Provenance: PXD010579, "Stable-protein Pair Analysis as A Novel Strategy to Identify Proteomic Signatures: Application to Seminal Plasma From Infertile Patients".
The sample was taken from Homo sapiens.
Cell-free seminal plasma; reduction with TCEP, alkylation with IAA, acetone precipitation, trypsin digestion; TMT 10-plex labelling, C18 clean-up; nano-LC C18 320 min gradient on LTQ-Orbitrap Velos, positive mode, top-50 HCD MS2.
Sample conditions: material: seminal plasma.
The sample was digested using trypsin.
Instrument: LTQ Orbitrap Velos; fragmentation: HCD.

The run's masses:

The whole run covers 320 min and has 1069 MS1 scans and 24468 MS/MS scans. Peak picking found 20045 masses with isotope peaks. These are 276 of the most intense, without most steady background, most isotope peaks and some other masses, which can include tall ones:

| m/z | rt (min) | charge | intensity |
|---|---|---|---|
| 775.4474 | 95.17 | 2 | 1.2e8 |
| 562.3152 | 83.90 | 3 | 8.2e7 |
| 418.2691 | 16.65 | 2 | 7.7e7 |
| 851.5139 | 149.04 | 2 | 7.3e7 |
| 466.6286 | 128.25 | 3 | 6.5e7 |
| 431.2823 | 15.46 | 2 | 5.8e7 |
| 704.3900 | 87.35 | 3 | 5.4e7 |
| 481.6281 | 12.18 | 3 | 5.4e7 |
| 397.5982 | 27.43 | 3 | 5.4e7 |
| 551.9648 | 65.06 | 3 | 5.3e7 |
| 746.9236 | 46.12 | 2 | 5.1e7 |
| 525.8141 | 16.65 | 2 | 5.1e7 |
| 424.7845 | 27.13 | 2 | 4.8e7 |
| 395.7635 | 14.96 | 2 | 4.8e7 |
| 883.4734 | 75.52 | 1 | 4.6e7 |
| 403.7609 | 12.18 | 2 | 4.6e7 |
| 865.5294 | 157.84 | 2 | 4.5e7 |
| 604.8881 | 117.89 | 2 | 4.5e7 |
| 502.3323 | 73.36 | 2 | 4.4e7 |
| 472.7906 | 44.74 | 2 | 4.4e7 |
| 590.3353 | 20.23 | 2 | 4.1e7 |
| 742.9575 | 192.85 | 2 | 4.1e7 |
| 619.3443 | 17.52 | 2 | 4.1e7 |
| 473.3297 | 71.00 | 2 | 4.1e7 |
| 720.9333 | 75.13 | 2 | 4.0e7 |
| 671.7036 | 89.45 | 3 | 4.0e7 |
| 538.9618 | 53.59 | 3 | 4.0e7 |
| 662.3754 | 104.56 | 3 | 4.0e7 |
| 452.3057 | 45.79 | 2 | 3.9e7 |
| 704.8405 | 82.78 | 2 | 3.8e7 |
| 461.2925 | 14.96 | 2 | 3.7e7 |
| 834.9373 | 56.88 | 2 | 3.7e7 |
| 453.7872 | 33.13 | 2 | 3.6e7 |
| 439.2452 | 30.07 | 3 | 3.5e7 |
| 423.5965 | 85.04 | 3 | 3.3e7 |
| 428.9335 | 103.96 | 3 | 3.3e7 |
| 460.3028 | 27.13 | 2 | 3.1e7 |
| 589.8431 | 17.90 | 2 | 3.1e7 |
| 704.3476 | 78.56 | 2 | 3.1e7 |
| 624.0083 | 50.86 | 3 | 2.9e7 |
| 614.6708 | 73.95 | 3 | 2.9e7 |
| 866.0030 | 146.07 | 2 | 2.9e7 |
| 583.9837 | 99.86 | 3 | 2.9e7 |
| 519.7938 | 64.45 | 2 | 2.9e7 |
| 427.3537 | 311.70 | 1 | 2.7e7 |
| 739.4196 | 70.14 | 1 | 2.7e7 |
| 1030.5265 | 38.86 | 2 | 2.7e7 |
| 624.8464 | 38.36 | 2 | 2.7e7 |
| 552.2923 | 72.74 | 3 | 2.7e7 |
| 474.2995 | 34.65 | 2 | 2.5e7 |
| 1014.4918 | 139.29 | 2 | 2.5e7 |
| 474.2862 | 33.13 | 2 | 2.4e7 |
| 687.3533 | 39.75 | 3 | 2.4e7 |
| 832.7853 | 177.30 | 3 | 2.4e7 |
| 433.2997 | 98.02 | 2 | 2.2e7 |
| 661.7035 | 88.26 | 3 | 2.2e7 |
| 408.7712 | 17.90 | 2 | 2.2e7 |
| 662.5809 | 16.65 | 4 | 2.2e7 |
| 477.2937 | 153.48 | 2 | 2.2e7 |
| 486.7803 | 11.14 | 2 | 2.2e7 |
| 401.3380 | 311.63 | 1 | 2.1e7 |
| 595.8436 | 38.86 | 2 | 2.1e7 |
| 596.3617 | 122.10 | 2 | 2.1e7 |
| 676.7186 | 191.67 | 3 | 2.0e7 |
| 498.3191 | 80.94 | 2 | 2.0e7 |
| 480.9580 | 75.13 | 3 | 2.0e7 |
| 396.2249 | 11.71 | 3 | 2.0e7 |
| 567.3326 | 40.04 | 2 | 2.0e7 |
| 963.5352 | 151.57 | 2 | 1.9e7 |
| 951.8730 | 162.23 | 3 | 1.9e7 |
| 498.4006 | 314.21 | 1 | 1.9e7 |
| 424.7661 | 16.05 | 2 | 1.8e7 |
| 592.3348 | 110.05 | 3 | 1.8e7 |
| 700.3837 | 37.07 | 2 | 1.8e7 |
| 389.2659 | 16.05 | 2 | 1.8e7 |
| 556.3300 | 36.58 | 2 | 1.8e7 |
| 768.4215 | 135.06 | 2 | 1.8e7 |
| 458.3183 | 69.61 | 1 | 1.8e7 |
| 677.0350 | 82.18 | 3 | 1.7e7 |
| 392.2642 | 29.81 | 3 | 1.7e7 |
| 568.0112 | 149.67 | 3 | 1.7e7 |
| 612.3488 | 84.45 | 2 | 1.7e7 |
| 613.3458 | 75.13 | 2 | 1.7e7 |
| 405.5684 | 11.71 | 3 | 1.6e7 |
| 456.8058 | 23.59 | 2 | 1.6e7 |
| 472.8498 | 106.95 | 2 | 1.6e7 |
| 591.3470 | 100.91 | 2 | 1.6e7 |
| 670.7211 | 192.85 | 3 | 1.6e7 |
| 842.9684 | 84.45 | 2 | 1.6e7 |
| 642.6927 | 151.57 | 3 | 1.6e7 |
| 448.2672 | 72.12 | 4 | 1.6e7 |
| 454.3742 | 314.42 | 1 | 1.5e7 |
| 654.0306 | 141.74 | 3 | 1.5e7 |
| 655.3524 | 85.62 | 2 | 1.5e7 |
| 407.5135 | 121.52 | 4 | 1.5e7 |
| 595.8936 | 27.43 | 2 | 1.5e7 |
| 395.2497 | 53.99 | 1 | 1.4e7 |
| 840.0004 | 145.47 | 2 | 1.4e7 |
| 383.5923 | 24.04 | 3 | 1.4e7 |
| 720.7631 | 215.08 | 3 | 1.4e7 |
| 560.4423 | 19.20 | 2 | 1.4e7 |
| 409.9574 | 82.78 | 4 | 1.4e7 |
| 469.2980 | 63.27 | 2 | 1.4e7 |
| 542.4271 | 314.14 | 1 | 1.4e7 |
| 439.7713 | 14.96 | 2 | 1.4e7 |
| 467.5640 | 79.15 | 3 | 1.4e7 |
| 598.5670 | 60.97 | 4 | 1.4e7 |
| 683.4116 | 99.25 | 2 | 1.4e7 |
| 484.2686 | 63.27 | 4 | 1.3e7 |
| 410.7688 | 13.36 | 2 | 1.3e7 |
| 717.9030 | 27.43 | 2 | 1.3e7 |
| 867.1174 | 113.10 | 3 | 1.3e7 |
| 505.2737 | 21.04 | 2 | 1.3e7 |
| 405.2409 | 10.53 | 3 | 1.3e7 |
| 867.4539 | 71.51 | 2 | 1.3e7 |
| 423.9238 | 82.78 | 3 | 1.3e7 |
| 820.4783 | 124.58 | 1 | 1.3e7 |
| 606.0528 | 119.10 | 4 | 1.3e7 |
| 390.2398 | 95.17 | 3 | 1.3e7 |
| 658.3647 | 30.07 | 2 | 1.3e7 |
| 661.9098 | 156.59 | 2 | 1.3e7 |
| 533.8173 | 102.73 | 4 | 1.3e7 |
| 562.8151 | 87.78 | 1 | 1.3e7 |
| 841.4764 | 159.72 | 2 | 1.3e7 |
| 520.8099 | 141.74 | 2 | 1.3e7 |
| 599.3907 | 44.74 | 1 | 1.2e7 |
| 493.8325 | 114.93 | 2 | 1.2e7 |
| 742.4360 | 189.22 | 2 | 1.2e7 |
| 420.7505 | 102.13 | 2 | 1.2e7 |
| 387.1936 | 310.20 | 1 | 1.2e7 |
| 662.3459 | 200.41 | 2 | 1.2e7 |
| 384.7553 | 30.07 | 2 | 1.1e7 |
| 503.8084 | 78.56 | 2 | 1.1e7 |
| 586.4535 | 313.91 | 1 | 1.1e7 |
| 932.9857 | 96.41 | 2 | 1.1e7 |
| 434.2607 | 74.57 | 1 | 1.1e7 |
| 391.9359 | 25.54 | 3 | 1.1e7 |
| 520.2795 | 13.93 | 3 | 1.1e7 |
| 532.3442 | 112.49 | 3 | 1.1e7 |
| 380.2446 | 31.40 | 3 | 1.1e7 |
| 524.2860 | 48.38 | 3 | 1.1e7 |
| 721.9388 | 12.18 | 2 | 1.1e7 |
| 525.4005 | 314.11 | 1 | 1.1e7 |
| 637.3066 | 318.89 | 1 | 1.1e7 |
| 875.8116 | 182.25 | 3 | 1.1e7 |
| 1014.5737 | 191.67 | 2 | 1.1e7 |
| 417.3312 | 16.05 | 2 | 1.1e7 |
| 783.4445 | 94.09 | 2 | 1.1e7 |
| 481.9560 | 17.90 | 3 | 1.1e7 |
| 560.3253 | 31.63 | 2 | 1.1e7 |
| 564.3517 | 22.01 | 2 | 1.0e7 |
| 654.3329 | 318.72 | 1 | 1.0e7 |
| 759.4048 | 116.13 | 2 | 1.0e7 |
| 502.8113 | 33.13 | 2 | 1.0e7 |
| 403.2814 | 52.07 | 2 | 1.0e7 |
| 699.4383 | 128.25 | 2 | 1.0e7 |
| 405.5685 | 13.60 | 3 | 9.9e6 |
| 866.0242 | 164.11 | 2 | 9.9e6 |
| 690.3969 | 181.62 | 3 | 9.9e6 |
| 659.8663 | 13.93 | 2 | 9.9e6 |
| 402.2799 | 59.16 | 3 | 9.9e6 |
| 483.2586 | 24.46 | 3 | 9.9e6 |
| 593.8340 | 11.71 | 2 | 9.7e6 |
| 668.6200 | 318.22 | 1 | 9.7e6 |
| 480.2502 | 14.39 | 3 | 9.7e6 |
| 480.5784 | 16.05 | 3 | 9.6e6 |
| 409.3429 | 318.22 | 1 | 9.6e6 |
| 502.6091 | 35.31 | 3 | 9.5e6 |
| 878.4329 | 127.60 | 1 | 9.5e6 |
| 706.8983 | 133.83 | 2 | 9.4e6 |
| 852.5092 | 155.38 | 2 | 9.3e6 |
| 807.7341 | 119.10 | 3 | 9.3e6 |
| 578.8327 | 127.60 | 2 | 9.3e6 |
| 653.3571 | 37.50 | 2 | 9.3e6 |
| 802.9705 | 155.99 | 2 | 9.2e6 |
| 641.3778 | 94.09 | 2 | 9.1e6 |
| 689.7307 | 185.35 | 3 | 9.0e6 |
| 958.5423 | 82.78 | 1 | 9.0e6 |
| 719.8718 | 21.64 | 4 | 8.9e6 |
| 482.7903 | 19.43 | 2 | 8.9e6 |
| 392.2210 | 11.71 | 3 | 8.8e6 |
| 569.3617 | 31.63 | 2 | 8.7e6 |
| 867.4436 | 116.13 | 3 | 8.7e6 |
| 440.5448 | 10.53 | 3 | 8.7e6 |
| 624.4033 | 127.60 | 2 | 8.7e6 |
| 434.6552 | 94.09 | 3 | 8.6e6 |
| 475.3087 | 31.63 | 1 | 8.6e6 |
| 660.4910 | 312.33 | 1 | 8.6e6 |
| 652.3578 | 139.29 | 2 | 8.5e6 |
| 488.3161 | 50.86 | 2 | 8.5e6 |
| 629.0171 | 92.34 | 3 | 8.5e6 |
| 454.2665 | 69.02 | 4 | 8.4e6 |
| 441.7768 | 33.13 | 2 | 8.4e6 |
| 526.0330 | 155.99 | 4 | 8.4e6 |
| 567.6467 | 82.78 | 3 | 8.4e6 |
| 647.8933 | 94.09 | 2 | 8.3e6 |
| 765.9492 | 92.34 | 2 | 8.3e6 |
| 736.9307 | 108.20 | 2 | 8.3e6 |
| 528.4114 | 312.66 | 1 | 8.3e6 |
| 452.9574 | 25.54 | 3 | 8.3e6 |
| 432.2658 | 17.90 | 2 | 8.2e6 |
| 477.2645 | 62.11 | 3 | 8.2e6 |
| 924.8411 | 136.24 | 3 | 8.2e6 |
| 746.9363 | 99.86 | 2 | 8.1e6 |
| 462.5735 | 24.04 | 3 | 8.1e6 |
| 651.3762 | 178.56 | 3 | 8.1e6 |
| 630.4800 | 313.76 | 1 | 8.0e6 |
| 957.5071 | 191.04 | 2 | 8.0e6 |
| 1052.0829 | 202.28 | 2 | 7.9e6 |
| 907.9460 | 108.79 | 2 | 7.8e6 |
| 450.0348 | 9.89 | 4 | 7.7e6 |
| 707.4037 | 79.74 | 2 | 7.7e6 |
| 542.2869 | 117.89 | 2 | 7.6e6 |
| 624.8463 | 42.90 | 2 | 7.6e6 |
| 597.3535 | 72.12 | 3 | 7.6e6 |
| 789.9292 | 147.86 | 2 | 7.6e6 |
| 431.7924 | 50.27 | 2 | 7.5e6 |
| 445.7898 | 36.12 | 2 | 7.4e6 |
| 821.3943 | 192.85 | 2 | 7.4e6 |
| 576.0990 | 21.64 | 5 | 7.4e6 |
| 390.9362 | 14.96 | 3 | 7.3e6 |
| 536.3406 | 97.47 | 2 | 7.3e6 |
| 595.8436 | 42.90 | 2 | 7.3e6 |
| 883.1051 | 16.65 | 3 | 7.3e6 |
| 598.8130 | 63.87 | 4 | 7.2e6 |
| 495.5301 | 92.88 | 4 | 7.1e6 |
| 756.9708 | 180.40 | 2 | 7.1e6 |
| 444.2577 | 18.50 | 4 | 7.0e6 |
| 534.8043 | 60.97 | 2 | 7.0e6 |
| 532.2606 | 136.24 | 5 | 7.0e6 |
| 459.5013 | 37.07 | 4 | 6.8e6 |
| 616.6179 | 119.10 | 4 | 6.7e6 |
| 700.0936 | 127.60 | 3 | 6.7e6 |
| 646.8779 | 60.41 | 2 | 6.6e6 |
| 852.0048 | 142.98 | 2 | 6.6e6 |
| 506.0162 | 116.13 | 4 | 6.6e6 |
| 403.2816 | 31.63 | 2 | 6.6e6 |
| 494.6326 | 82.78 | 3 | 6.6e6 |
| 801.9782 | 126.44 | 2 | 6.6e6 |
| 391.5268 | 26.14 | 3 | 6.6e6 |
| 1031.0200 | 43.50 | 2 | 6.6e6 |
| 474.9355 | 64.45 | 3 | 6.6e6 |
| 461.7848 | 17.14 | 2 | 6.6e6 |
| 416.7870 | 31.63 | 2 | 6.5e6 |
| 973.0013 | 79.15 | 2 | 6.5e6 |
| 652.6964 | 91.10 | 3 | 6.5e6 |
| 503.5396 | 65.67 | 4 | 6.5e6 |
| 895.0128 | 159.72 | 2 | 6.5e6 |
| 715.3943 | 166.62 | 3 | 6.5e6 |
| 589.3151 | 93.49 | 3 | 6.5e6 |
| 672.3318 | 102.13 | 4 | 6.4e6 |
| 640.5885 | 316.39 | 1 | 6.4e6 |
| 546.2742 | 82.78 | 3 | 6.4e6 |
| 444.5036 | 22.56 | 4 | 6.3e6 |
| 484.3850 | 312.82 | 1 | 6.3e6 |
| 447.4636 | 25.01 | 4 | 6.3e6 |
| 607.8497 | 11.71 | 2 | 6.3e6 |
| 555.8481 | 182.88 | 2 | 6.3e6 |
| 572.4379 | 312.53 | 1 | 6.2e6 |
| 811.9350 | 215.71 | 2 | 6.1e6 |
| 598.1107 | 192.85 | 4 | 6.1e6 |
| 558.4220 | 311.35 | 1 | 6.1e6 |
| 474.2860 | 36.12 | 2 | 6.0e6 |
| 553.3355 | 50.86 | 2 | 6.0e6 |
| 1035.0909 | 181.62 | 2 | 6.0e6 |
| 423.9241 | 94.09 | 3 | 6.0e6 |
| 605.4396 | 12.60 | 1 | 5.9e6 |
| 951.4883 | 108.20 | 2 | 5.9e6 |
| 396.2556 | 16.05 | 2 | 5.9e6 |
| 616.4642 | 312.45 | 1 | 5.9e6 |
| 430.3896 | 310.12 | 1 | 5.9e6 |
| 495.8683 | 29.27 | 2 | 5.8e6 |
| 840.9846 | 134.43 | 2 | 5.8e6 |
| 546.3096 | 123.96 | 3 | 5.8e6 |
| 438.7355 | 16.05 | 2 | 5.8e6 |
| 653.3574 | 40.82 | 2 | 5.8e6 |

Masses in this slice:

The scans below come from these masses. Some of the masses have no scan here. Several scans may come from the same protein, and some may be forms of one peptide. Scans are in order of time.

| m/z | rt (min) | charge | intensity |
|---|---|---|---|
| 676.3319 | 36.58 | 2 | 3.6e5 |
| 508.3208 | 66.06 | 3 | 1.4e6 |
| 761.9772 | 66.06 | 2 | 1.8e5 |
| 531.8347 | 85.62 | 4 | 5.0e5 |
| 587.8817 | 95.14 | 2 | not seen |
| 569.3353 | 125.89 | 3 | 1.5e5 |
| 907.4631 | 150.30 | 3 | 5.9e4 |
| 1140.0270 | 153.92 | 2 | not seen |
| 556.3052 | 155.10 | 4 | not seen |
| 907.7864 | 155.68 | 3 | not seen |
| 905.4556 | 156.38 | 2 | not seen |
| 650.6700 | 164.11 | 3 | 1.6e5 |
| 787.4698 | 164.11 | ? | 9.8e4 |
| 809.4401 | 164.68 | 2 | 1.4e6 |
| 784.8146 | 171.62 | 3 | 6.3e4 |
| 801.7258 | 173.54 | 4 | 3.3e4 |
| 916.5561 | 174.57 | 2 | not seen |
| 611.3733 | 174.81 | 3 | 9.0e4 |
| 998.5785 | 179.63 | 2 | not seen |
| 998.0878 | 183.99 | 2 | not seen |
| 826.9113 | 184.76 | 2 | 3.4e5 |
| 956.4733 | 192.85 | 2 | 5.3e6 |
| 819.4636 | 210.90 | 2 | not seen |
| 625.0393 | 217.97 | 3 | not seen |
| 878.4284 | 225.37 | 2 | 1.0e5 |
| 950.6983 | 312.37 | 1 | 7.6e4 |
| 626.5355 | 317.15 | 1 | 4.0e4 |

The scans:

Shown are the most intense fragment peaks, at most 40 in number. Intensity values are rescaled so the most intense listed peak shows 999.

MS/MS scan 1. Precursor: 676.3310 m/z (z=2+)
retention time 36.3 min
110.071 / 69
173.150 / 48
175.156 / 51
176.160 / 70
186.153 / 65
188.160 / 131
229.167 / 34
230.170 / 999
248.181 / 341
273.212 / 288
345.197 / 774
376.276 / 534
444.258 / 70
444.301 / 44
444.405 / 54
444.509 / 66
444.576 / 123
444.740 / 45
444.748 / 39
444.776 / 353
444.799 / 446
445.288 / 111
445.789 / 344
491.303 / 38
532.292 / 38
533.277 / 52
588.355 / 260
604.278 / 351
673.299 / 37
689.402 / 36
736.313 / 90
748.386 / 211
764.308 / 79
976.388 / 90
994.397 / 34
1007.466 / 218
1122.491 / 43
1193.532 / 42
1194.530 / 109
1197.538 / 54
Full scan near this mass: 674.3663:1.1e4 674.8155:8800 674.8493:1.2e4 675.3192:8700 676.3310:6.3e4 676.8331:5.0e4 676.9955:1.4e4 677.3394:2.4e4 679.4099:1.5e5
Interpretation: (tmt)-N(deam)GSDC(cam)PDK(tmt) (prob. 0.99)
What each peak is: 230.170 is whole tag; 345.197 is b(1)+; 376.276 is y(1)+; 604.278 is b(4)+; 588.355 is y(3)+; 1007.466 is y(7)+; 748.386 is y(4)+; 976.388 is b(7)+; 736.313 is a(5)+; 764.308 is b(5)+; 491.303 is y(2)+

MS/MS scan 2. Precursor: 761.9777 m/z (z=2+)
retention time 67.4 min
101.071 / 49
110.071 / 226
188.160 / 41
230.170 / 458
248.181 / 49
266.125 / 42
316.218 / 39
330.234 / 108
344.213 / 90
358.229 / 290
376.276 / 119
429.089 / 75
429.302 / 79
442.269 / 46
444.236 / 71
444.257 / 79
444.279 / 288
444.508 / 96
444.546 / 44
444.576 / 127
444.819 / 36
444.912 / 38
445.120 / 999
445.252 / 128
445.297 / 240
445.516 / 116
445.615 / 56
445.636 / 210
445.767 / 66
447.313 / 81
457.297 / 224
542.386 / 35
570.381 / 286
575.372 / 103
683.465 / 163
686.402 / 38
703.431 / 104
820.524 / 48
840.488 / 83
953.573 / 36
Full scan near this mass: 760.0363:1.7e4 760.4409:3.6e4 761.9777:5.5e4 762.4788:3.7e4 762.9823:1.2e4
Interpretation: (tmt)-QVLLHQQAK(tmt) (prob. 0.99)
What each peak is: 230.170 is whole tag; 358.229 is b(1)+; 570.381 is b(3)+; 110.071 is H immonium; 457.297 is b(2)+; 683.465 is b(4)+; 376.276 is y(1)+; 330.234 is a(1)+; 703.431 is y(4)+; 575.372 is y(3)+; 840.488 is y(5)+; 447.313 is y(2)+; 429.302 is a(2)+; 101.071 is Q immonium; 820.524 is b(5)+; 686.402 is y(4)-NH3+; 953.573 is y(6)+; 542.386 is a(3)+

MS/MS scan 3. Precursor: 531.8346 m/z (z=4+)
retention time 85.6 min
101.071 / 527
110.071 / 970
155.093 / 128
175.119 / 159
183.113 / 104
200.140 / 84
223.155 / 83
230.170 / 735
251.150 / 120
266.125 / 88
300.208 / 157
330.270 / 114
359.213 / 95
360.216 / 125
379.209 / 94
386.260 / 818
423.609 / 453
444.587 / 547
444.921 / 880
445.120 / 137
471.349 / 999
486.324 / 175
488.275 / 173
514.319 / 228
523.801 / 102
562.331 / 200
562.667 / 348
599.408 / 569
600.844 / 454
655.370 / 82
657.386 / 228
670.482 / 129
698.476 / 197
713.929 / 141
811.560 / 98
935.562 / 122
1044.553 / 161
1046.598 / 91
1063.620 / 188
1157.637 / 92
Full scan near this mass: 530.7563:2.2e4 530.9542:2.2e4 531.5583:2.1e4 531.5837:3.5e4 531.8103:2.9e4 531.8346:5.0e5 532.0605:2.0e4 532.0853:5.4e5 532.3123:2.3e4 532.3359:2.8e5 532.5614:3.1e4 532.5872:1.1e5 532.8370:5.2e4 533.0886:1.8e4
Interpretation: LK(tmt)QVLLHQQAK(tmt)FGR (prob. 0.99)
What each peak is: 471.349 is b(2)+; 110.071 is H immonium; 230.170 is whole tag; 599.408 is b(3)+; 101.071 is Q immonium; 600.844 is y(8)++; 657.386 is y(9)++; 698.476 is b(4)+; 1063.620 is y(7)+; 486.324 is int. K(tmt)Q; 175.119 is y(1)+; 300.208 is b(3)++; 713.929 is y(10)++; 670.482 is a(4)+; 935.562 is y(6)+; 251.150 is int. LH; 523.801 is y(7)-NH3++; 811.560 is b(5)+; 379.209 is y(3)+; 1046.598 is y(7)-NH3+; 266.125 is int. HQ; 223.155 is int. LH-CO

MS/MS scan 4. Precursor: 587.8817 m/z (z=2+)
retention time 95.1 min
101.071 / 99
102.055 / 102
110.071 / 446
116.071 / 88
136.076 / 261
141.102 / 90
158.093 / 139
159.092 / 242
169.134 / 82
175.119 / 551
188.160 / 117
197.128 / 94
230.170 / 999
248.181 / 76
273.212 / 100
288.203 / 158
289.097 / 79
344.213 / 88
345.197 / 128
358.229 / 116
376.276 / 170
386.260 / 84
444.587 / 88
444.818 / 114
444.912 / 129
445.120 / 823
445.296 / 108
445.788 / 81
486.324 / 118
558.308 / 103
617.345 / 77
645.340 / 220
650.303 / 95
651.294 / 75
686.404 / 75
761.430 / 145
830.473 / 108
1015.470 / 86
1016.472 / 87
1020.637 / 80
Interpretation: (tmt)-AGITNLK(tmt) (prob. 0.35)
What each peak is: 230.170 is whole tag; 376.276 is y(1)+; 358.229 is b(2)+; 273.212 is a(1)+; 344.213 is y(4)-NH3++; 686.404 is b(5)+

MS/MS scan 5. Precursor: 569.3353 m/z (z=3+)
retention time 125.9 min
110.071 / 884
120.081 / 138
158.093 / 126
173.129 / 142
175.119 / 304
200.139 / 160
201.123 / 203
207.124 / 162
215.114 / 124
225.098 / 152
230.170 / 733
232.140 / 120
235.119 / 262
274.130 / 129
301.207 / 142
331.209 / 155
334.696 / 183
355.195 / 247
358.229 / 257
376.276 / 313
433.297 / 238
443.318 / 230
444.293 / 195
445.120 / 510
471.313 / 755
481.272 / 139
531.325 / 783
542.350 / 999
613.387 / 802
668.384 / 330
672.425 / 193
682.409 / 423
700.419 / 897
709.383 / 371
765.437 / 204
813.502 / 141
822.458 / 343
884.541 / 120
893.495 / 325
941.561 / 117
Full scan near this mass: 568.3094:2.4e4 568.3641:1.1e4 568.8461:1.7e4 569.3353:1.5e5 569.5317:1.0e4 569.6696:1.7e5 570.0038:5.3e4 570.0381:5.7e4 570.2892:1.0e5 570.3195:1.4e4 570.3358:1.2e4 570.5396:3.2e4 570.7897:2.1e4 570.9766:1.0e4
Interpretation: (tmt)-AGLAASLAGPHSIVGR (prob. 0.99)
What each peak is: 542.350 is b(4)+; 700.419 is b(6)+; 110.071 is H immonium; 613.387 is b(5)+; 531.325 is y(5)+; 471.313 is b(3)+; 230.170 is whole tag; 682.409 is b(6)-H2O+; 822.458 is y(8)+; 668.384 is y(6)+; 893.495 is y(9)+; 175.119 is y(1)+; 235.119 is int. PH; 358.229 is b(2)+; 443.318 is a(3)+; 765.437 is y(7)+; 201.123 is int. SL; 444.293 is y(4)+; 672.425 is a(6)+; 334.696 is y(6)++; 207.124 is int. PH-CO; 331.209 is y(3)+; 225.098 is int. HS; 173.129 is int. SL-CO; 301.207 is b(1)+; 813.502 is b(7)+; 158.093 is y(1)-NH3+; 215.114 is y(2)-NH3+; 232.140 is y(2)+; 884.541 is b(8)+; 941.561 is b(9)+

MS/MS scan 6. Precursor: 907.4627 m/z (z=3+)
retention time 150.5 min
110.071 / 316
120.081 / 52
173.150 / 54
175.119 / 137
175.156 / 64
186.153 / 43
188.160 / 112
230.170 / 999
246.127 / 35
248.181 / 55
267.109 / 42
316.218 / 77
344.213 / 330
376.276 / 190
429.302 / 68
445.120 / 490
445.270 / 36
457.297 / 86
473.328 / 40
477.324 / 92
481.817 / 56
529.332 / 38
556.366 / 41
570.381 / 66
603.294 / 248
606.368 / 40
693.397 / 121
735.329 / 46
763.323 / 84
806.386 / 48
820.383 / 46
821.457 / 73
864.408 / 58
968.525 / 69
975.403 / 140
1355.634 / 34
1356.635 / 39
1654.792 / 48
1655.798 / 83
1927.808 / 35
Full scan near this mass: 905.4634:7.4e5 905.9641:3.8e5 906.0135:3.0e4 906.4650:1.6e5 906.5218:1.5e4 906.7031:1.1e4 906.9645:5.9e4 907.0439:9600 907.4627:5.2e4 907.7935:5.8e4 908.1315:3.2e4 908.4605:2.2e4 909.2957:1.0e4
Interpretation: (tmt)-NGSDC(cam)PDK(tmt)FC(cam)LFQSETK(tmt) (prob. 0.99)
What each peak is: 230.170 is whole tag; 344.213 is b(1)+; 603.294 is b(4)+; 376.276 is y(1)+; 975.403 is b(7)+; 693.397 is y(4)+; 477.324 is y(2)+; 763.323 is b(5)+; 316.218 is a(1)+; 821.457 is y(5)+; 968.525 is y(6)+; 120.081 is F immonium; 820.383 is b(10)++; 735.329 is a(5)+; 606.368 is y(3)+

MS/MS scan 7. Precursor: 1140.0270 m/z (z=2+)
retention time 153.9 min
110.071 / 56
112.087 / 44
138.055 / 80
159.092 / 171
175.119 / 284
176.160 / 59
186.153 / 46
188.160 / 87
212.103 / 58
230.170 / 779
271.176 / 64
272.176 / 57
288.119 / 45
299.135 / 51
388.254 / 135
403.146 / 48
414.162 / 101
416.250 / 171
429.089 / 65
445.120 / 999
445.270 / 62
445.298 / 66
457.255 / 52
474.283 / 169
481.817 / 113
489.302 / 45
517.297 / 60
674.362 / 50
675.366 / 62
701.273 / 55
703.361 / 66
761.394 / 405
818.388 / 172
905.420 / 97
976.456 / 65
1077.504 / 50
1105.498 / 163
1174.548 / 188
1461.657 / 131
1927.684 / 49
Interpretation: (tmt)-WTGEDSAEPNSDSAEWIR (prob. 0.99)
What each peak is: 230.170 is whole tag; 761.394 is y(6)+; 175.119 is y(1)+; 1174.548 is y(10)+; 818.388 is b(5)+; 159.092 is W immonium; 416.250 is b(1)+; 474.283 is y(3)+; 1105.498 is b(8)+; 388.254 is a(1)+; 1461.657 is y(13)+; 414.162 is int. PNSD; 905.420 is b(6)+; 703.361 is b(4)+; 976.456 is b(7)+; 271.176 is y(2)-NH3+; 675.366 is a(4)+; 517.297 is b(2)+; 212.103 is int. PN; 457.255 is y(3)-NH3+; 299.135 is int. PNS; 674.362 is y(5)+; 1077.504 is y(9)+; 403.146 is int. TGED; 489.302 is a(2)+; 288.119 is int. TGE; 112.087 is R-NH3 immonium

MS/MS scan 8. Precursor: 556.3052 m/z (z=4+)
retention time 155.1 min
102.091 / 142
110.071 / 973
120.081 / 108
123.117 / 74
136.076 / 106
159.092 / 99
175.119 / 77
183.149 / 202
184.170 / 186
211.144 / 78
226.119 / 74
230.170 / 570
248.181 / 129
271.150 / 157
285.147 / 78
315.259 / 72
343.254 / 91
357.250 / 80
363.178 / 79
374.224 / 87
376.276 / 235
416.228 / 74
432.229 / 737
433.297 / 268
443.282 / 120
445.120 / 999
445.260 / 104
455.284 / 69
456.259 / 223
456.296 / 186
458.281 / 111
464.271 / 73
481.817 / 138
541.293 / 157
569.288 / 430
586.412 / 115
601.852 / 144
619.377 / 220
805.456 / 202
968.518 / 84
Interpretation: (tmt)-SDHIPIPQHYWWGK(tmt) (prob. 0.99)
What each peak is: 110.071 is H immonium; 432.229 is b(2)+; 230.170 is whole tag; 569.288 is b(3)+; 433.297 is y(2)+; 376.276 is y(1)+; 619.377 is y(3)+; 805.456 is y(4)+; 183.149 is int. IP-CO; 541.293 is a(3)+; 136.076 is Y immonium; 159.092 is W immonium; 968.518 is y(5)+; 363.178 is int. PQH; 211.144 is int. IP; 285.147 is b(3)++; 226.119 is int. PQ

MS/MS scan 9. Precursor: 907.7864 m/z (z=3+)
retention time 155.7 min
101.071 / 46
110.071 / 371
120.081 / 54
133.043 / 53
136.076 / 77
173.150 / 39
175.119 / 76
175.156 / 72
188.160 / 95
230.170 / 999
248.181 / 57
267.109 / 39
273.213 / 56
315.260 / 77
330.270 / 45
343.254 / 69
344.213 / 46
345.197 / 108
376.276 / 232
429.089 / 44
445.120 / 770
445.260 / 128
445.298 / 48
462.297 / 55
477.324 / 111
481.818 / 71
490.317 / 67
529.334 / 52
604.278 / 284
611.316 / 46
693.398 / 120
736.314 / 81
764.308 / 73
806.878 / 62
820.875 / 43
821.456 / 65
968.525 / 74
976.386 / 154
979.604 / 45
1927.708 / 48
Compared with scan 6, the neutral mass is about 0.97 Da heavier. Recurring here: that scan's y(1)+, y(2)+, y(4)+, y(5)+ and y(6)+. Shifted by that mass, divided by the ion's charge: scan 6's b(4)+ to 604.278, b(5)+ to 764.308, b(7)+ to 976.386, b(10)++ to 820.875.
Interpretation: (tmt)-N(deam)GSDC(cam)PDK(tmt)FC(cam)LFQSETK(tmt) (prob. 0.95)
What each peak is: 230.170 is whole tag; 604.278 is b(4)+; 376.276 is y(1)+; 976.386 is b(7)+; 693.398 is y(4)+; 477.324 is y(2)+; 345.197 is b(1)+; 736.314 is a(5)+; 968.525 is y(6)+; 764.308 is b(5)+; 821.456 is y(5)+; 120.081 is F immonium; 133.043 is C(cam) immonium; 101.071 is Q immonium; 820.875 is b(10)++

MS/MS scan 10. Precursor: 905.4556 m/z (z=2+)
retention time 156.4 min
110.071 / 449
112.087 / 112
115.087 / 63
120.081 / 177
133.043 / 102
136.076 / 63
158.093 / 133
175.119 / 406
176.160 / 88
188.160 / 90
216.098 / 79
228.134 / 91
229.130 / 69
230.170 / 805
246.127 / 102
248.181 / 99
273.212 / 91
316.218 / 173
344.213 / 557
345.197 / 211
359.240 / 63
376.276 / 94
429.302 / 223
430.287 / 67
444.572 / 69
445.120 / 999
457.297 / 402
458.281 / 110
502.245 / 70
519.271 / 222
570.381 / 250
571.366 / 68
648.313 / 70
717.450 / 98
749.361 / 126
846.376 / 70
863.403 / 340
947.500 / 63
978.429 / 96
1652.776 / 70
Interpretation: (tmt)-NLLFN(deam)DNTEC(cam)LAR (prob. 0.98)
What each peak is: 230.170 is whole tag; 344.213 is b(1)+; 175.119 is y(1)+; 457.297 is b(2)+; 863.403 is y(7)+; 570.381 is b(3)+; 429.302 is a(2)+; 519.271 is y(4)+; 120.081 is F immonium; 316.218 is a(1)+; 158.093 is y(1)-NH3+; 749.361 is y(6)+; 112.087 is R-NH3 immonium; 133.043 is C(cam) immonium; 717.450 is b(4)+; 978.429 is y(8)+; 216.098 is int. NT; 502.245 is y(4)-NH3+; 648.313 is y(5)+; 846.376 is y(7)-NH3+; 229.130 is y(2)-NH3+; 947.500 is b(6)+; 359.240 is y(3)+

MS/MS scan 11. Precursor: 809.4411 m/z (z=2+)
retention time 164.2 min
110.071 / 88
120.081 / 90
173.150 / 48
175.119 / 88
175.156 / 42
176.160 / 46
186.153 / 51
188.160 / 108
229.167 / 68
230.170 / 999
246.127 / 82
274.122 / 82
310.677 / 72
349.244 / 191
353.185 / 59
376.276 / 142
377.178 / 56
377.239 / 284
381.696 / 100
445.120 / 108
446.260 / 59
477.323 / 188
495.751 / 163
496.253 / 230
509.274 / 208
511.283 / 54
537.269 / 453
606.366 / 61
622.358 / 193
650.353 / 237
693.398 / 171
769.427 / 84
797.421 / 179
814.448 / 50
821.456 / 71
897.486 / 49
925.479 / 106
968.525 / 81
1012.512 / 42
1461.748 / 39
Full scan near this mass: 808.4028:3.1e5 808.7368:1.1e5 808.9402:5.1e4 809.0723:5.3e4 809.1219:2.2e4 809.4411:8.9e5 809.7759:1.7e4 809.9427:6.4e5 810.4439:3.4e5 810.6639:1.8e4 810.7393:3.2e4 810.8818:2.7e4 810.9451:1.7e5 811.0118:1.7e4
Relative to scan 6, the neutral mass is about 1102.50 Da lighter. The peaks in common include that scan's y(1)+, y(2)+, y(3)+, y(4)+, y(5)+ and y(6)+.
Interpretation: (tmt)-FC(cam)LFQSETK(tmt) (prob. 0.99)
What each peak is: 230.170 is whole tag; 537.269 is b(2)+; 377.239 is b(1)+; 650.353 is b(3)+; 509.274 is a(2)+; 622.358 is a(3)+; 349.244 is a(1)+; 477.323 is y(2)+; 797.421 is b(4)+; 693.398 is y(4)+; 376.276 is y(1)+; 925.479 is b(5)+; 120.081 is F immonium; 769.427 is a(4)+; 274.122 is int. C(cam)L; 246.127 is int. C(cam)L-CO; 968.525 is y(6)+; 821.456 is y(5)+; 606.366 is y(3)+; 897.486 is a(5)+; 1012.512 is b(6)+

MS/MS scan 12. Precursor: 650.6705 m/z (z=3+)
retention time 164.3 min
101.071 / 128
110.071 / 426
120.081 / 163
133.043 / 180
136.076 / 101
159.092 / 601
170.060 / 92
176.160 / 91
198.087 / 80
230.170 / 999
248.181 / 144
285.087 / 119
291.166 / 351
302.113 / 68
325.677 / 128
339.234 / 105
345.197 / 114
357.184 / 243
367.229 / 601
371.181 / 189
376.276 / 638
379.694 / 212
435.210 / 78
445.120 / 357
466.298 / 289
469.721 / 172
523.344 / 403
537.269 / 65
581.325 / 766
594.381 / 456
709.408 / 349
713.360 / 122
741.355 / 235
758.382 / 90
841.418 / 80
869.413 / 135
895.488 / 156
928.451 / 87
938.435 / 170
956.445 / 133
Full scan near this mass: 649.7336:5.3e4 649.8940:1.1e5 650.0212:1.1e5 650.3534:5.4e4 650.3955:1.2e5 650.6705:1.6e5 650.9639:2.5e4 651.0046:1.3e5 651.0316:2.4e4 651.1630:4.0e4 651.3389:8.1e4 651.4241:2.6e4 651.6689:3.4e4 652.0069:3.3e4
Interpretation: (tmt)-HVDC(cam)QSVWDAFK(tmt) (prob. 0.99)
What each peak is: 230.170 is whole tag; 581.325 is b(3)+; 376.276 is y(1)+; 159.092 is W immonium; 367.229 is b(1)+; 594.381 is y(3)+; 110.071 is H immonium; 523.344 is y(2)+; 291.166 is b(3)++; 709.408 is y(4)+; 466.298 is b(2)+; 741.355 is b(4)+; 371.181 is b(4)++; 133.043 is C(cam) immonium; 469.721 is b(6)-H2O++; 938.435 is b(6)-H2O+; 120.081 is F immonium; 895.488 is y(5)+; 869.413 is b(5)+; 956.445 is b(6)+; 101.071 is Q immonium; 713.360 is a(4)+; 339.234 is a(1)+; 928.451 is a(6)+; 841.418 is a(5)+; 435.210 is b(5)++; 302.113 is int. WD

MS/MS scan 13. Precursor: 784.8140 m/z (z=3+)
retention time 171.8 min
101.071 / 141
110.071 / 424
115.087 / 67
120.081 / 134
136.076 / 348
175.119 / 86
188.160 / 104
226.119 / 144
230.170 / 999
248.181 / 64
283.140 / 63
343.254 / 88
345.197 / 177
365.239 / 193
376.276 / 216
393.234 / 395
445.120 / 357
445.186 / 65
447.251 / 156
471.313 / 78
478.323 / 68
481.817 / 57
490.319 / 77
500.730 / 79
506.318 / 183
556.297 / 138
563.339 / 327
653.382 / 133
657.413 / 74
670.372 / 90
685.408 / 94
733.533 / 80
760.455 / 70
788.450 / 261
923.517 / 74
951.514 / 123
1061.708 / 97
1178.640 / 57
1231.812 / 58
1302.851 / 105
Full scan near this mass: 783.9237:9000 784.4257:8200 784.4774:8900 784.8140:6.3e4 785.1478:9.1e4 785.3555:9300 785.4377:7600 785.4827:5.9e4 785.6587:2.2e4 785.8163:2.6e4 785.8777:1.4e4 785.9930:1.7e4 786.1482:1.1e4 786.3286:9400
Interpretation: (tmt)-YLGPQYVAGITNLK(tmt)K(tmt) (prob. 0.99)
What each peak is: 230.170 is whole tag; 393.234 is b(1)+; 136.076 is Y immonium; 563.339 is b(3)+; 788.450 is b(5)+; 376.276 is y(1)+; 365.239 is a(1)+; 506.318 is b(2)+; 101.071 is Q immonium; 951.514 is b(6)+; 1302.851 is y(8)+; 1061.708 is y(5)+; 733.533 is y(2)+; 923.517 is a(6)+; 760.455 is a(5)+; 478.323 is a(2)+; 283.140 is int. GPQ; 1231.812 is y(7)+; 1178.640 is b(9)+

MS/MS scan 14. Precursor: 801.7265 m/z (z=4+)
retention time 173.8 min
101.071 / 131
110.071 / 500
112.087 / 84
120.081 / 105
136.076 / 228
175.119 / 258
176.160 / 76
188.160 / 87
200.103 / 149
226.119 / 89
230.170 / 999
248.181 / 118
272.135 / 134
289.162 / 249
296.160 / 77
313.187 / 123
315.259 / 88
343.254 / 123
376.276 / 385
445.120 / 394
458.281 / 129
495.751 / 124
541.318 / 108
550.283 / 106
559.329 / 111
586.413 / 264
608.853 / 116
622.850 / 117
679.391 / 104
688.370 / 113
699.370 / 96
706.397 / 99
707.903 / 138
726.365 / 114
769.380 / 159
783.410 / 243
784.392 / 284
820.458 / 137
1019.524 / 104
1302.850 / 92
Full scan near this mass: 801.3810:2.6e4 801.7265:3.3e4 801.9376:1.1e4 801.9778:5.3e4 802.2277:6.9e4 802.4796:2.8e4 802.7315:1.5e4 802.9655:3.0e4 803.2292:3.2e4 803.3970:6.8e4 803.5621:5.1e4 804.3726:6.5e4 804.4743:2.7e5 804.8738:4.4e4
Interpretation: (tmt)-TTYEK(tmt)YLGPQYVAGITNLK(tmt)K(tmt) (prob. 0.90)
What each peak is: 230.170 is whole tag; 376.276 is y(1)+; 136.076 is Y immonium; 707.903 is b(8)++; 820.458 is b(10)++; 101.071 is Q immonium; 622.850 is b(6)++; 541.318 is b(5)++; 679.391 is b(7)++; 1302.850 is y(8)+

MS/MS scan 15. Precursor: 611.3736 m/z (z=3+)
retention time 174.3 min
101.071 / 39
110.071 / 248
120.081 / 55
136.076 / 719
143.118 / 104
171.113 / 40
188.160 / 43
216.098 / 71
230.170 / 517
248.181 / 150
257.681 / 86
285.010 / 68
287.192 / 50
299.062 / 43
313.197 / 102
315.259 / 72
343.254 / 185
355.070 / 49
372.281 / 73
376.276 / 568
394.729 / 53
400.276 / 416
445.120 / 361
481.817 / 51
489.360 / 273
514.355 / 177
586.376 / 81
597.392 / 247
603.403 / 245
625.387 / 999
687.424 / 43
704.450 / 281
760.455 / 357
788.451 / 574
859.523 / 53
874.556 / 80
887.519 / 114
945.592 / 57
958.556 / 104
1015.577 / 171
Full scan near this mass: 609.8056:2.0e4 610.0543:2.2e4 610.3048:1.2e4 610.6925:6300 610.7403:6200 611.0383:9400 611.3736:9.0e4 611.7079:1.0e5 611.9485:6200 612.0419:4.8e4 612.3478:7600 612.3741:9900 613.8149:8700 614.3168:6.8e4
Interpretation: (tmt)-LGPQYVAGITNLK(tmt) (prob. 0.99)
What each peak is: 625.387 is b(4)+; 136.076 is Y immonium; 788.451 is b(5)+; 376.276 is y(1)+; 230.170 is whole tag; 400.276 is b(2)+; 760.455 is a(5)+; 704.450 is y(4)+; 489.360 is y(2)+; 597.392 is a(4)+; 603.403 is y(3)+; 343.254 is b(1)+; 1015.577 is b(8)+; 887.519 is b(6)+; 958.556 is b(7)+; 143.118 is int. VA-CO; 586.376 is y(3)-NH3+; 874.556 is y(6)+; 372.281 is a(2)+; 315.259 is a(1)+; 216.098 is int. TN; 945.592 is y(7)+; 859.523 is a(6)+; 687.424 is y(4)-NH3+; 171.113 is int. VA; 101.071 is Q immonium

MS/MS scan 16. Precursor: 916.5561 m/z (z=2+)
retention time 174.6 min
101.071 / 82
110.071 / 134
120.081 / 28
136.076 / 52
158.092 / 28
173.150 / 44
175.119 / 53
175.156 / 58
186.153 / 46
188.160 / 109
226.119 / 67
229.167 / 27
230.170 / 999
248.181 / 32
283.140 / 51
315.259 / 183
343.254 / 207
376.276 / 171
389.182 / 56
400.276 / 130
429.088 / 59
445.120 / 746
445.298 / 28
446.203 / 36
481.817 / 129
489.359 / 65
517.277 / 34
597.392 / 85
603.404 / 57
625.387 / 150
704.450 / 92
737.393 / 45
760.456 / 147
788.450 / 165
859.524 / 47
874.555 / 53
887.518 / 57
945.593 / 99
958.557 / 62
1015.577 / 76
Same neutral mass as scan 15, at another charge and at about the same time. Shared peaks include scan 15's b(7)+, b(8)+, y(1)+, y(2)+, y(3)+, y(4)+, y(6)+ and y(7)+.
Interpretation: (tmt)-LGPQYVAGITNLK(tmt) (prob. 0.99)
What each peak is: 230.170 is whole tag; 343.254 is b(1)+; 315.259 is a(1)+; 376.276 is y(1)+; 788.450 is b(5)+; 625.387 is b(4)+; 760.456 is a(5)+; 400.276 is b(2)+; 945.593 is y(7)+; 704.450 is y(4)+; 597.392 is a(4)+; 101.071 is Q immonium; 1015.577 is b(8)+; 489.359 is y(2)+; 958.557 is b(7)+; 887.518 is b(6)+; 603.404 is y(3)+; 389.182 is int. PQY; 874.555 is y(6)+; 136.076 is Y immonium; 283.140 is int. GPQ; 859.524 is a(6)+; 446.203 is int. GPQY

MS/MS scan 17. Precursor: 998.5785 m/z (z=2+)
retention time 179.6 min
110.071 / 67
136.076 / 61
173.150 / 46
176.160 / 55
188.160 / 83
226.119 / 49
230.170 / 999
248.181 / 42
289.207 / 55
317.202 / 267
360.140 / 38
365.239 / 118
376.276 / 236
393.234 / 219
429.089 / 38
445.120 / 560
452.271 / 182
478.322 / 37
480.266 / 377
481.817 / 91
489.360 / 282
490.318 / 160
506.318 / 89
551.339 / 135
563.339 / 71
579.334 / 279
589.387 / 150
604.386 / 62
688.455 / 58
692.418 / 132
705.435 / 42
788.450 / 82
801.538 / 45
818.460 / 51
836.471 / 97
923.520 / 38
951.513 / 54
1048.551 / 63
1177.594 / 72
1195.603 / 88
Compared with scan 13, this peptide measures about 356.28 Da lighter. Recurring here: scan 13's b(1)+, b(2)+, b(3)+, b(5)+, b(6)+ and y(1)+. Shifted by that mass: scan 13's y(5)+ to 705.435 (y(4)+ here).
Interpretation: (tmt)-YLGPQYVAGITN(deam)LK(tmt) (prob. 0.99)
What each peak is: 230.170 is whole tag; 489.360 is y(2)+; 376.276 is y(1)+; 393.234 is b(1)+; 365.239 is a(1)+; 506.318 is b(2)+; 788.450 is b(5)+; 563.339 is b(3)+; 604.386 is y(3)+; 136.076 is Y immonium; 951.513 is b(6)+; 705.435 is y(4)+; 923.520 is a(6)+; 478.322 is a(2)+

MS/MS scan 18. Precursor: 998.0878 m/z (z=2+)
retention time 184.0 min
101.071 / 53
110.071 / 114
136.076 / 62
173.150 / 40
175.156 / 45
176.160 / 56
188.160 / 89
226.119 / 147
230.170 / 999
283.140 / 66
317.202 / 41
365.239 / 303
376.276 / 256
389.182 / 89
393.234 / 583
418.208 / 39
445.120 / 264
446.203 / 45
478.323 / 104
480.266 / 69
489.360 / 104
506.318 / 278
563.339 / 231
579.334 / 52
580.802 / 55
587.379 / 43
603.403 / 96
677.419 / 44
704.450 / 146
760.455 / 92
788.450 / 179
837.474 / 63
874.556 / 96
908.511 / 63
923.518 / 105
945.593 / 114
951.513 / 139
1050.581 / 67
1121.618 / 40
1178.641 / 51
Against scan 17, the neutral mass is about 0.98 Da lighter. The peaks in common include scan 17's b(1)+, b(2)+, b(3)+, b(5)+, b(6)+, y(1)+ and y(2)+. Shifted by that mass: that scan's y(3)+ to 603.403, y(4)+ to 704.450.
Interpretation: (tmt)-YLGPQYVAGITNLK(tmt) (prob. 0.99)
What each peak is: 230.170 is whole tag; 393.234 is b(1)+; 365.239 is a(1)+; 506.318 is b(2)+; 376.276 is y(1)+; 563.339 is b(3)+; 788.450 is b(5)+; 226.119 is int. PQ; 704.450 is y(4)+; 951.513 is b(6)+; 945.593 is y(7)+; 923.518 is a(6)+; 489.360 is y(2)+; 478.323 is a(2)+; 603.403 is y(3)+; 874.556 is y(6)+; 760.455 is a(5)+; 389.182 is int. PQY; 1050.581 is b(7)+; 283.140 is int. GPQ; 136.076 is Y immonium; 101.071 is Q immonium; 1178.641 is b(9)+; 446.203 is int. GPQY; 1121.618 is b(8)+

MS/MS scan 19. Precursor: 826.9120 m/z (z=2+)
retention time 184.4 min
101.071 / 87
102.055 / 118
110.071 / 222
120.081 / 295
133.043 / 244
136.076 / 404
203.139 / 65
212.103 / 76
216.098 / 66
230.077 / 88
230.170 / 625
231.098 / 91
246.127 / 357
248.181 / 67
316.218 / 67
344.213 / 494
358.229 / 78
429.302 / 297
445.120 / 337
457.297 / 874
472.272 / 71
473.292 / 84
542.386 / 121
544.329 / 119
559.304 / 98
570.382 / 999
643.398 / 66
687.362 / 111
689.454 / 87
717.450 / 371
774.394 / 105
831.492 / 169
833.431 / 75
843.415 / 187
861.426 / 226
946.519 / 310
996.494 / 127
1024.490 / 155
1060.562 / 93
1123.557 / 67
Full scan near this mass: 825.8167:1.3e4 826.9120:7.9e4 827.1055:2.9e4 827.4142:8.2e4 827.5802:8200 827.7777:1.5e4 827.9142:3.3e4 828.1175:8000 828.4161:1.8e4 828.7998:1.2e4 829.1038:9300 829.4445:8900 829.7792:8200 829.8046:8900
Relative to scan 10, the neutral mass is about 157.09 Da lighter. Shared peaks include that scan's b(1)+, b(2)+, b(3)+ and b(4)+.
Interpretation: (tmt)-NLLFNDNTEC(cam)LA (prob. 0.99)
What each peak is: 570.382 is b(3)+; 457.297 is b(2)+; 230.170 is whole tag; 344.213 is b(1)+; 717.450 is b(4)+; 946.519 is b(6)+; 429.302 is a(2)+; 120.081 is F immonium; 133.043 is C(cam) immonium; 831.492 is b(5)+; 542.386 is a(3)+; 102.055 is E immonium; 1060.562 is b(7)+; 231.098 is int. TE; 230.077 is int. ND; 689.454 is a(4)+; 316.218 is a(1)+; 216.098 is int. NT; 203.139 is y(2)+

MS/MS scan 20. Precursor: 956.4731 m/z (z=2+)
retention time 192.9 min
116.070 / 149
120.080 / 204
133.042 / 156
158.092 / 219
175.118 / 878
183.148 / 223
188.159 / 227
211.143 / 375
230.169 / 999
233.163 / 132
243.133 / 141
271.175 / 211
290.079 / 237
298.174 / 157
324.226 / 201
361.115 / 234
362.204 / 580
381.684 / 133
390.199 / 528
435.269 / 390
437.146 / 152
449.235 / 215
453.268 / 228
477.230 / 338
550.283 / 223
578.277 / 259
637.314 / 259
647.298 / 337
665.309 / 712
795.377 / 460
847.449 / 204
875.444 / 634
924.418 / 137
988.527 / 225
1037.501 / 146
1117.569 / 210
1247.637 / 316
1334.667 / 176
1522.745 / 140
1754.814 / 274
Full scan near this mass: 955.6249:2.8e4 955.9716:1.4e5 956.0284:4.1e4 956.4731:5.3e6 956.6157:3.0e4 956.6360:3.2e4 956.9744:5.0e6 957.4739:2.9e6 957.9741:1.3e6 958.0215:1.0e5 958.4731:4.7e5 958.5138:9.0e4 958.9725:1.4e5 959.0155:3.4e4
Interpretation: (tmt)-C(cam)STSPLLEAC(cam)EFLR (prob. 0.90)
What each peak is: 230.169 is whole tag; 175.118 is y(1)+; 665.309 is b(4)+; 875.444 is b(6)+; 362.204 is a(1)+; 390.199 is b(1)+; 795.377 is y(6)+; 435.269 is y(3)+; 211.143 is int. PL; 477.230 is b(2)+; 647.298 is b(4)-H2O+; 1247.637 is y(10)+; 637.314 is a(4)+; 578.277 is b(3)+; 290.079 is int. C(cam)E; 361.115 is int. EAC(cam); 453.268 is int. PLLE; 988.527 is b(7)+; 550.283 is a(3)+; 183.148 is int. PL-CO; 158.092 is y(1)-NH3+; 449.235 is a(2)+; 271.175 is y(2)-NH3+; 1117.569 is b(8)+; 847.449 is a(6)+; 120.080 is F immonium; 324.226 is int. PLL; 1334.667 is y(11)+; 298.174 is int. SPL; 133.042 is C(cam) immonium; 437.146 is int. C(cam)EF; 1037.501 is y(8)+; 243.133 is int. LE; 1522.745 is y(13)+; 924.418 is y(7)+

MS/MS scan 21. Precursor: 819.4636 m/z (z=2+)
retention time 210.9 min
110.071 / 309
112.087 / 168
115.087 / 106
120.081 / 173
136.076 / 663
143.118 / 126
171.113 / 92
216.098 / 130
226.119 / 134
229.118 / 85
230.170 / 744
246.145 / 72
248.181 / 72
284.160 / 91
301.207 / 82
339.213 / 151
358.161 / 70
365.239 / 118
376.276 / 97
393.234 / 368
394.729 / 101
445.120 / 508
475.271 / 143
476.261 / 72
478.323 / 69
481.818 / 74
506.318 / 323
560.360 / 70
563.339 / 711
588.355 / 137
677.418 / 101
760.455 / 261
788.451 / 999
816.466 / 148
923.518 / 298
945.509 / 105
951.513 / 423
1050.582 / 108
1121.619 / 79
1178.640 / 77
Relative to scan 18, this peptide measures about 357.25 Da lighter. Shared peaks include that scan's b(1)+, b(2)+, b(3)+, b(5)+, b(6)+, b(7)+, b(8)+ and b(9)+.
Interpretation: (tmt)-YLGPQYVAGITNL (prob. 0.90)
What each peak is: 788.451 is b(5)+; 230.170 is whole tag; 563.339 is b(3)+; 136.076 is Y immonium; 951.513 is b(6)+; 393.234 is b(1)+; 506.318 is b(2)+; 923.518 is a(6)+; 760.455 is a(5)+; 226.119 is int. PQ; 216.098 is int. TN; 143.118 is int. LG-CO; 365.239 is a(1)+; 1050.582 is b(7)+; 171.113 is int. LG; 229.118 is y(2)-NH3+; 1121.619 is b(8)+; 1178.640 is b(9)+; 246.145 is y(2)+; 478.323 is a(2)+

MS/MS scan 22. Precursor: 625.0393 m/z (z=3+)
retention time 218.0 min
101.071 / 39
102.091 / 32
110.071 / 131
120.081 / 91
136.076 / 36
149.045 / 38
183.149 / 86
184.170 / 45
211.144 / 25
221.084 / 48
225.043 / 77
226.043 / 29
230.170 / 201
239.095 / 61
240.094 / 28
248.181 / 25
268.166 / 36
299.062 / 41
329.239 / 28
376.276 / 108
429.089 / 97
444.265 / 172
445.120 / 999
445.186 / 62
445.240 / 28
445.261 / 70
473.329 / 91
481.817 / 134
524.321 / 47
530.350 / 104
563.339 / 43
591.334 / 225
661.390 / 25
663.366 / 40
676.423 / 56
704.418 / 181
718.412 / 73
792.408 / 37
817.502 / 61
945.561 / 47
Interpretation: (tmt)-VDFILQPLGMGPK(tmt) (prob. 0.99)
What each peak is: 591.334 is b(3)+; 230.170 is whole tag; 704.418 is b(4)+; 444.265 is b(2)+; 376.276 is y(1)+; 530.350 is y(3)+; 120.081 is F immonium; 473.329 is y(2)+; 718.412 is y(5)+; 817.502 is b(5)+; 676.423 is a(4)+; 945.561 is b(6)+; 563.339 is a(3)+; 101.071 is Q immonium; 268.166 is int. PLG; 329.239 is b(1)+; 661.390 is y(4)+

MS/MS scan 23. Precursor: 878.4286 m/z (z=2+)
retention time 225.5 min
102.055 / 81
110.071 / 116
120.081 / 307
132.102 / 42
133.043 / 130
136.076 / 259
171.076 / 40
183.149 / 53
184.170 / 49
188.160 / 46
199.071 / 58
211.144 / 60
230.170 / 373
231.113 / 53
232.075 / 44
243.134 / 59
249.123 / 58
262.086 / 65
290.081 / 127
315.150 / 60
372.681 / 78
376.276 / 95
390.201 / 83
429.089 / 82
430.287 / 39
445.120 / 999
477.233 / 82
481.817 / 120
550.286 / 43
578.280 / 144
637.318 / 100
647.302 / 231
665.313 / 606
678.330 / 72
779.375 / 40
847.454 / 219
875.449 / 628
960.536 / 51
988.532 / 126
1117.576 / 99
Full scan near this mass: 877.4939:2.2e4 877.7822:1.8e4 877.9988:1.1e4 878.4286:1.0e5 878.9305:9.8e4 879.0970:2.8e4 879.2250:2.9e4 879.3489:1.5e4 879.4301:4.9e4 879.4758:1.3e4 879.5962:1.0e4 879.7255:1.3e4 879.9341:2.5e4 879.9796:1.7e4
Against scan 20, the neutral mass is about 156.09 Da lighter. Shared peaks include that scan's b(1)+, b(2)+, b(3)+, b(4)+, b(6)+, b(7)+ and b(8)+.
Interpretation: (tmt)-C(cam)STSPLLEAC(cam)EFL (prob. 0.98)
What each peak is: 875.449 is b(6)+; 665.313 is b(4)+; 230.170 is whole tag; 120.081 is F immonium; 647.302 is b(4)-H2O+; 847.454 is a(6)+; 578.280 is b(3)+; 133.043 is C(cam) immonium; 988.532 is b(7)+; 637.318 is a(4)+; 1117.576 is b(8)+; 390.201 is b(1)+; 477.233 is b(2)+; 102.055 is E immonium; 960.536 is a(7)+; 550.286 is a(3)+; 132.102 is y(1)+

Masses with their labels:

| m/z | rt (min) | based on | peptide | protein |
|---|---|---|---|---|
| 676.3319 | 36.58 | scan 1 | (tmt)-N(deam)GSDC(cam)PDK(tmt) | LTF |
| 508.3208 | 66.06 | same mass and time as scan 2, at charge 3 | (tmt)-QVLLHQQAK(tmt) | LTF |
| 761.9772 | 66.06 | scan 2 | (tmt)-QVLLHQQAK(tmt) | LTF |
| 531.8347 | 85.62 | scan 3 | LK(tmt)QVLLHQQAK(tmt)FGR | LTF |
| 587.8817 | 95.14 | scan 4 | (tmt)-AGITNLK(tmt) (only a guess) | LTF, if the peptide is right |
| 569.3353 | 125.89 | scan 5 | (tmt)-AGLAASLAGPHSIVGR | SOD3 |
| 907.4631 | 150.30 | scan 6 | (tmt)-NGSDC(cam)PDK(tmt)FC(cam)LFQSETK(tmt) | LTF |
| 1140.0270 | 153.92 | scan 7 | (tmt)-WTGEDSAEPNSDSAEWIR | SOD3 |
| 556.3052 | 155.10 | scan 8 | (tmt)-SDHIPIPQHYWWGK(tmt) | CPZ |
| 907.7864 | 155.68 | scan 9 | (tmt)-N(deam)GSDC(cam)PDK(tmt)FC(cam)LFQSETK(tmt) | LTF |
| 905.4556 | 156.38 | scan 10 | (tmt)-NLLFN(deam)DNTEC(cam)LAR | LTF |
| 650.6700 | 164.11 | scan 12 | (tmt)-HVDC(cam)QSVWDAFK(tmt) | CD38 |
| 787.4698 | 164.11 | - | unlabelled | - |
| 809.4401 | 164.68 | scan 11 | (tmt)-FC(cam)LFQSETK(tmt) | LTF |
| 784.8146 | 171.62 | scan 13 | (tmt)-YLGPQYVAGITNLK(tmt)K(tmt) | LTF |
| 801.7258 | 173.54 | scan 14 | (tmt)-TTYEK(tmt)YLGPQYVAGITNLK(tmt)K(tmt) | LTF |
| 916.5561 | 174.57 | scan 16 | (tmt)-LGPQYVAGITNLK(tmt) | LTF |
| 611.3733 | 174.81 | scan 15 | (tmt)-LGPQYVAGITNLK(tmt) | LTF |
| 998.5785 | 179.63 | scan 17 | (tmt)-YLGPQYVAGITN(deam)LK(tmt) | LTF |
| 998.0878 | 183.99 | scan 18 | (tmt)-YLGPQYVAGITNLK(tmt) | LTF |
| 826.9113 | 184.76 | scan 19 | (tmt)-NLLFNDNTEC(cam)LA | LTF |
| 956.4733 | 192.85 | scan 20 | (tmt)-C(cam)STSPLLEAC(cam)EFLR | LTF |
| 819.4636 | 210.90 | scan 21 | (tmt)-YLGPQYVAGITNL | LTF |
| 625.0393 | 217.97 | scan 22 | (tmt)-VDFILQPLGMGPK(tmt) | CPZ |
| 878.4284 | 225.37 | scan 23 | (tmt)-C(cam)STSPLLEAC(cam)EFL | LTF |
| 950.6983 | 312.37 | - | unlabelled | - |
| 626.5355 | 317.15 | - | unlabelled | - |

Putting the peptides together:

- Scans 1, 2, 3, 6, 9, 10, 11, 13, 14, 15, 16, 17, 18, 19, 20, 21 and 23: 14 peptides of Lactotransferrin (LTF, P02788). These scans cover residues 628-671 and 676-709 of its 710 residues. Scan 4 may belong here too.
- Scans 5 and 7: 2 peptides of Extracellular superoxide dismutase [Cu-Zn] (SOD3, P08294). These scans cover residues 19-36 and 161-176 of its 240 residues.
- Scans 8 and 22: 2 peptides of Carboxypeptidase Z (CPZ, Q66K79). These scans cover residues 343-356 and 577-589 of its 652 residues.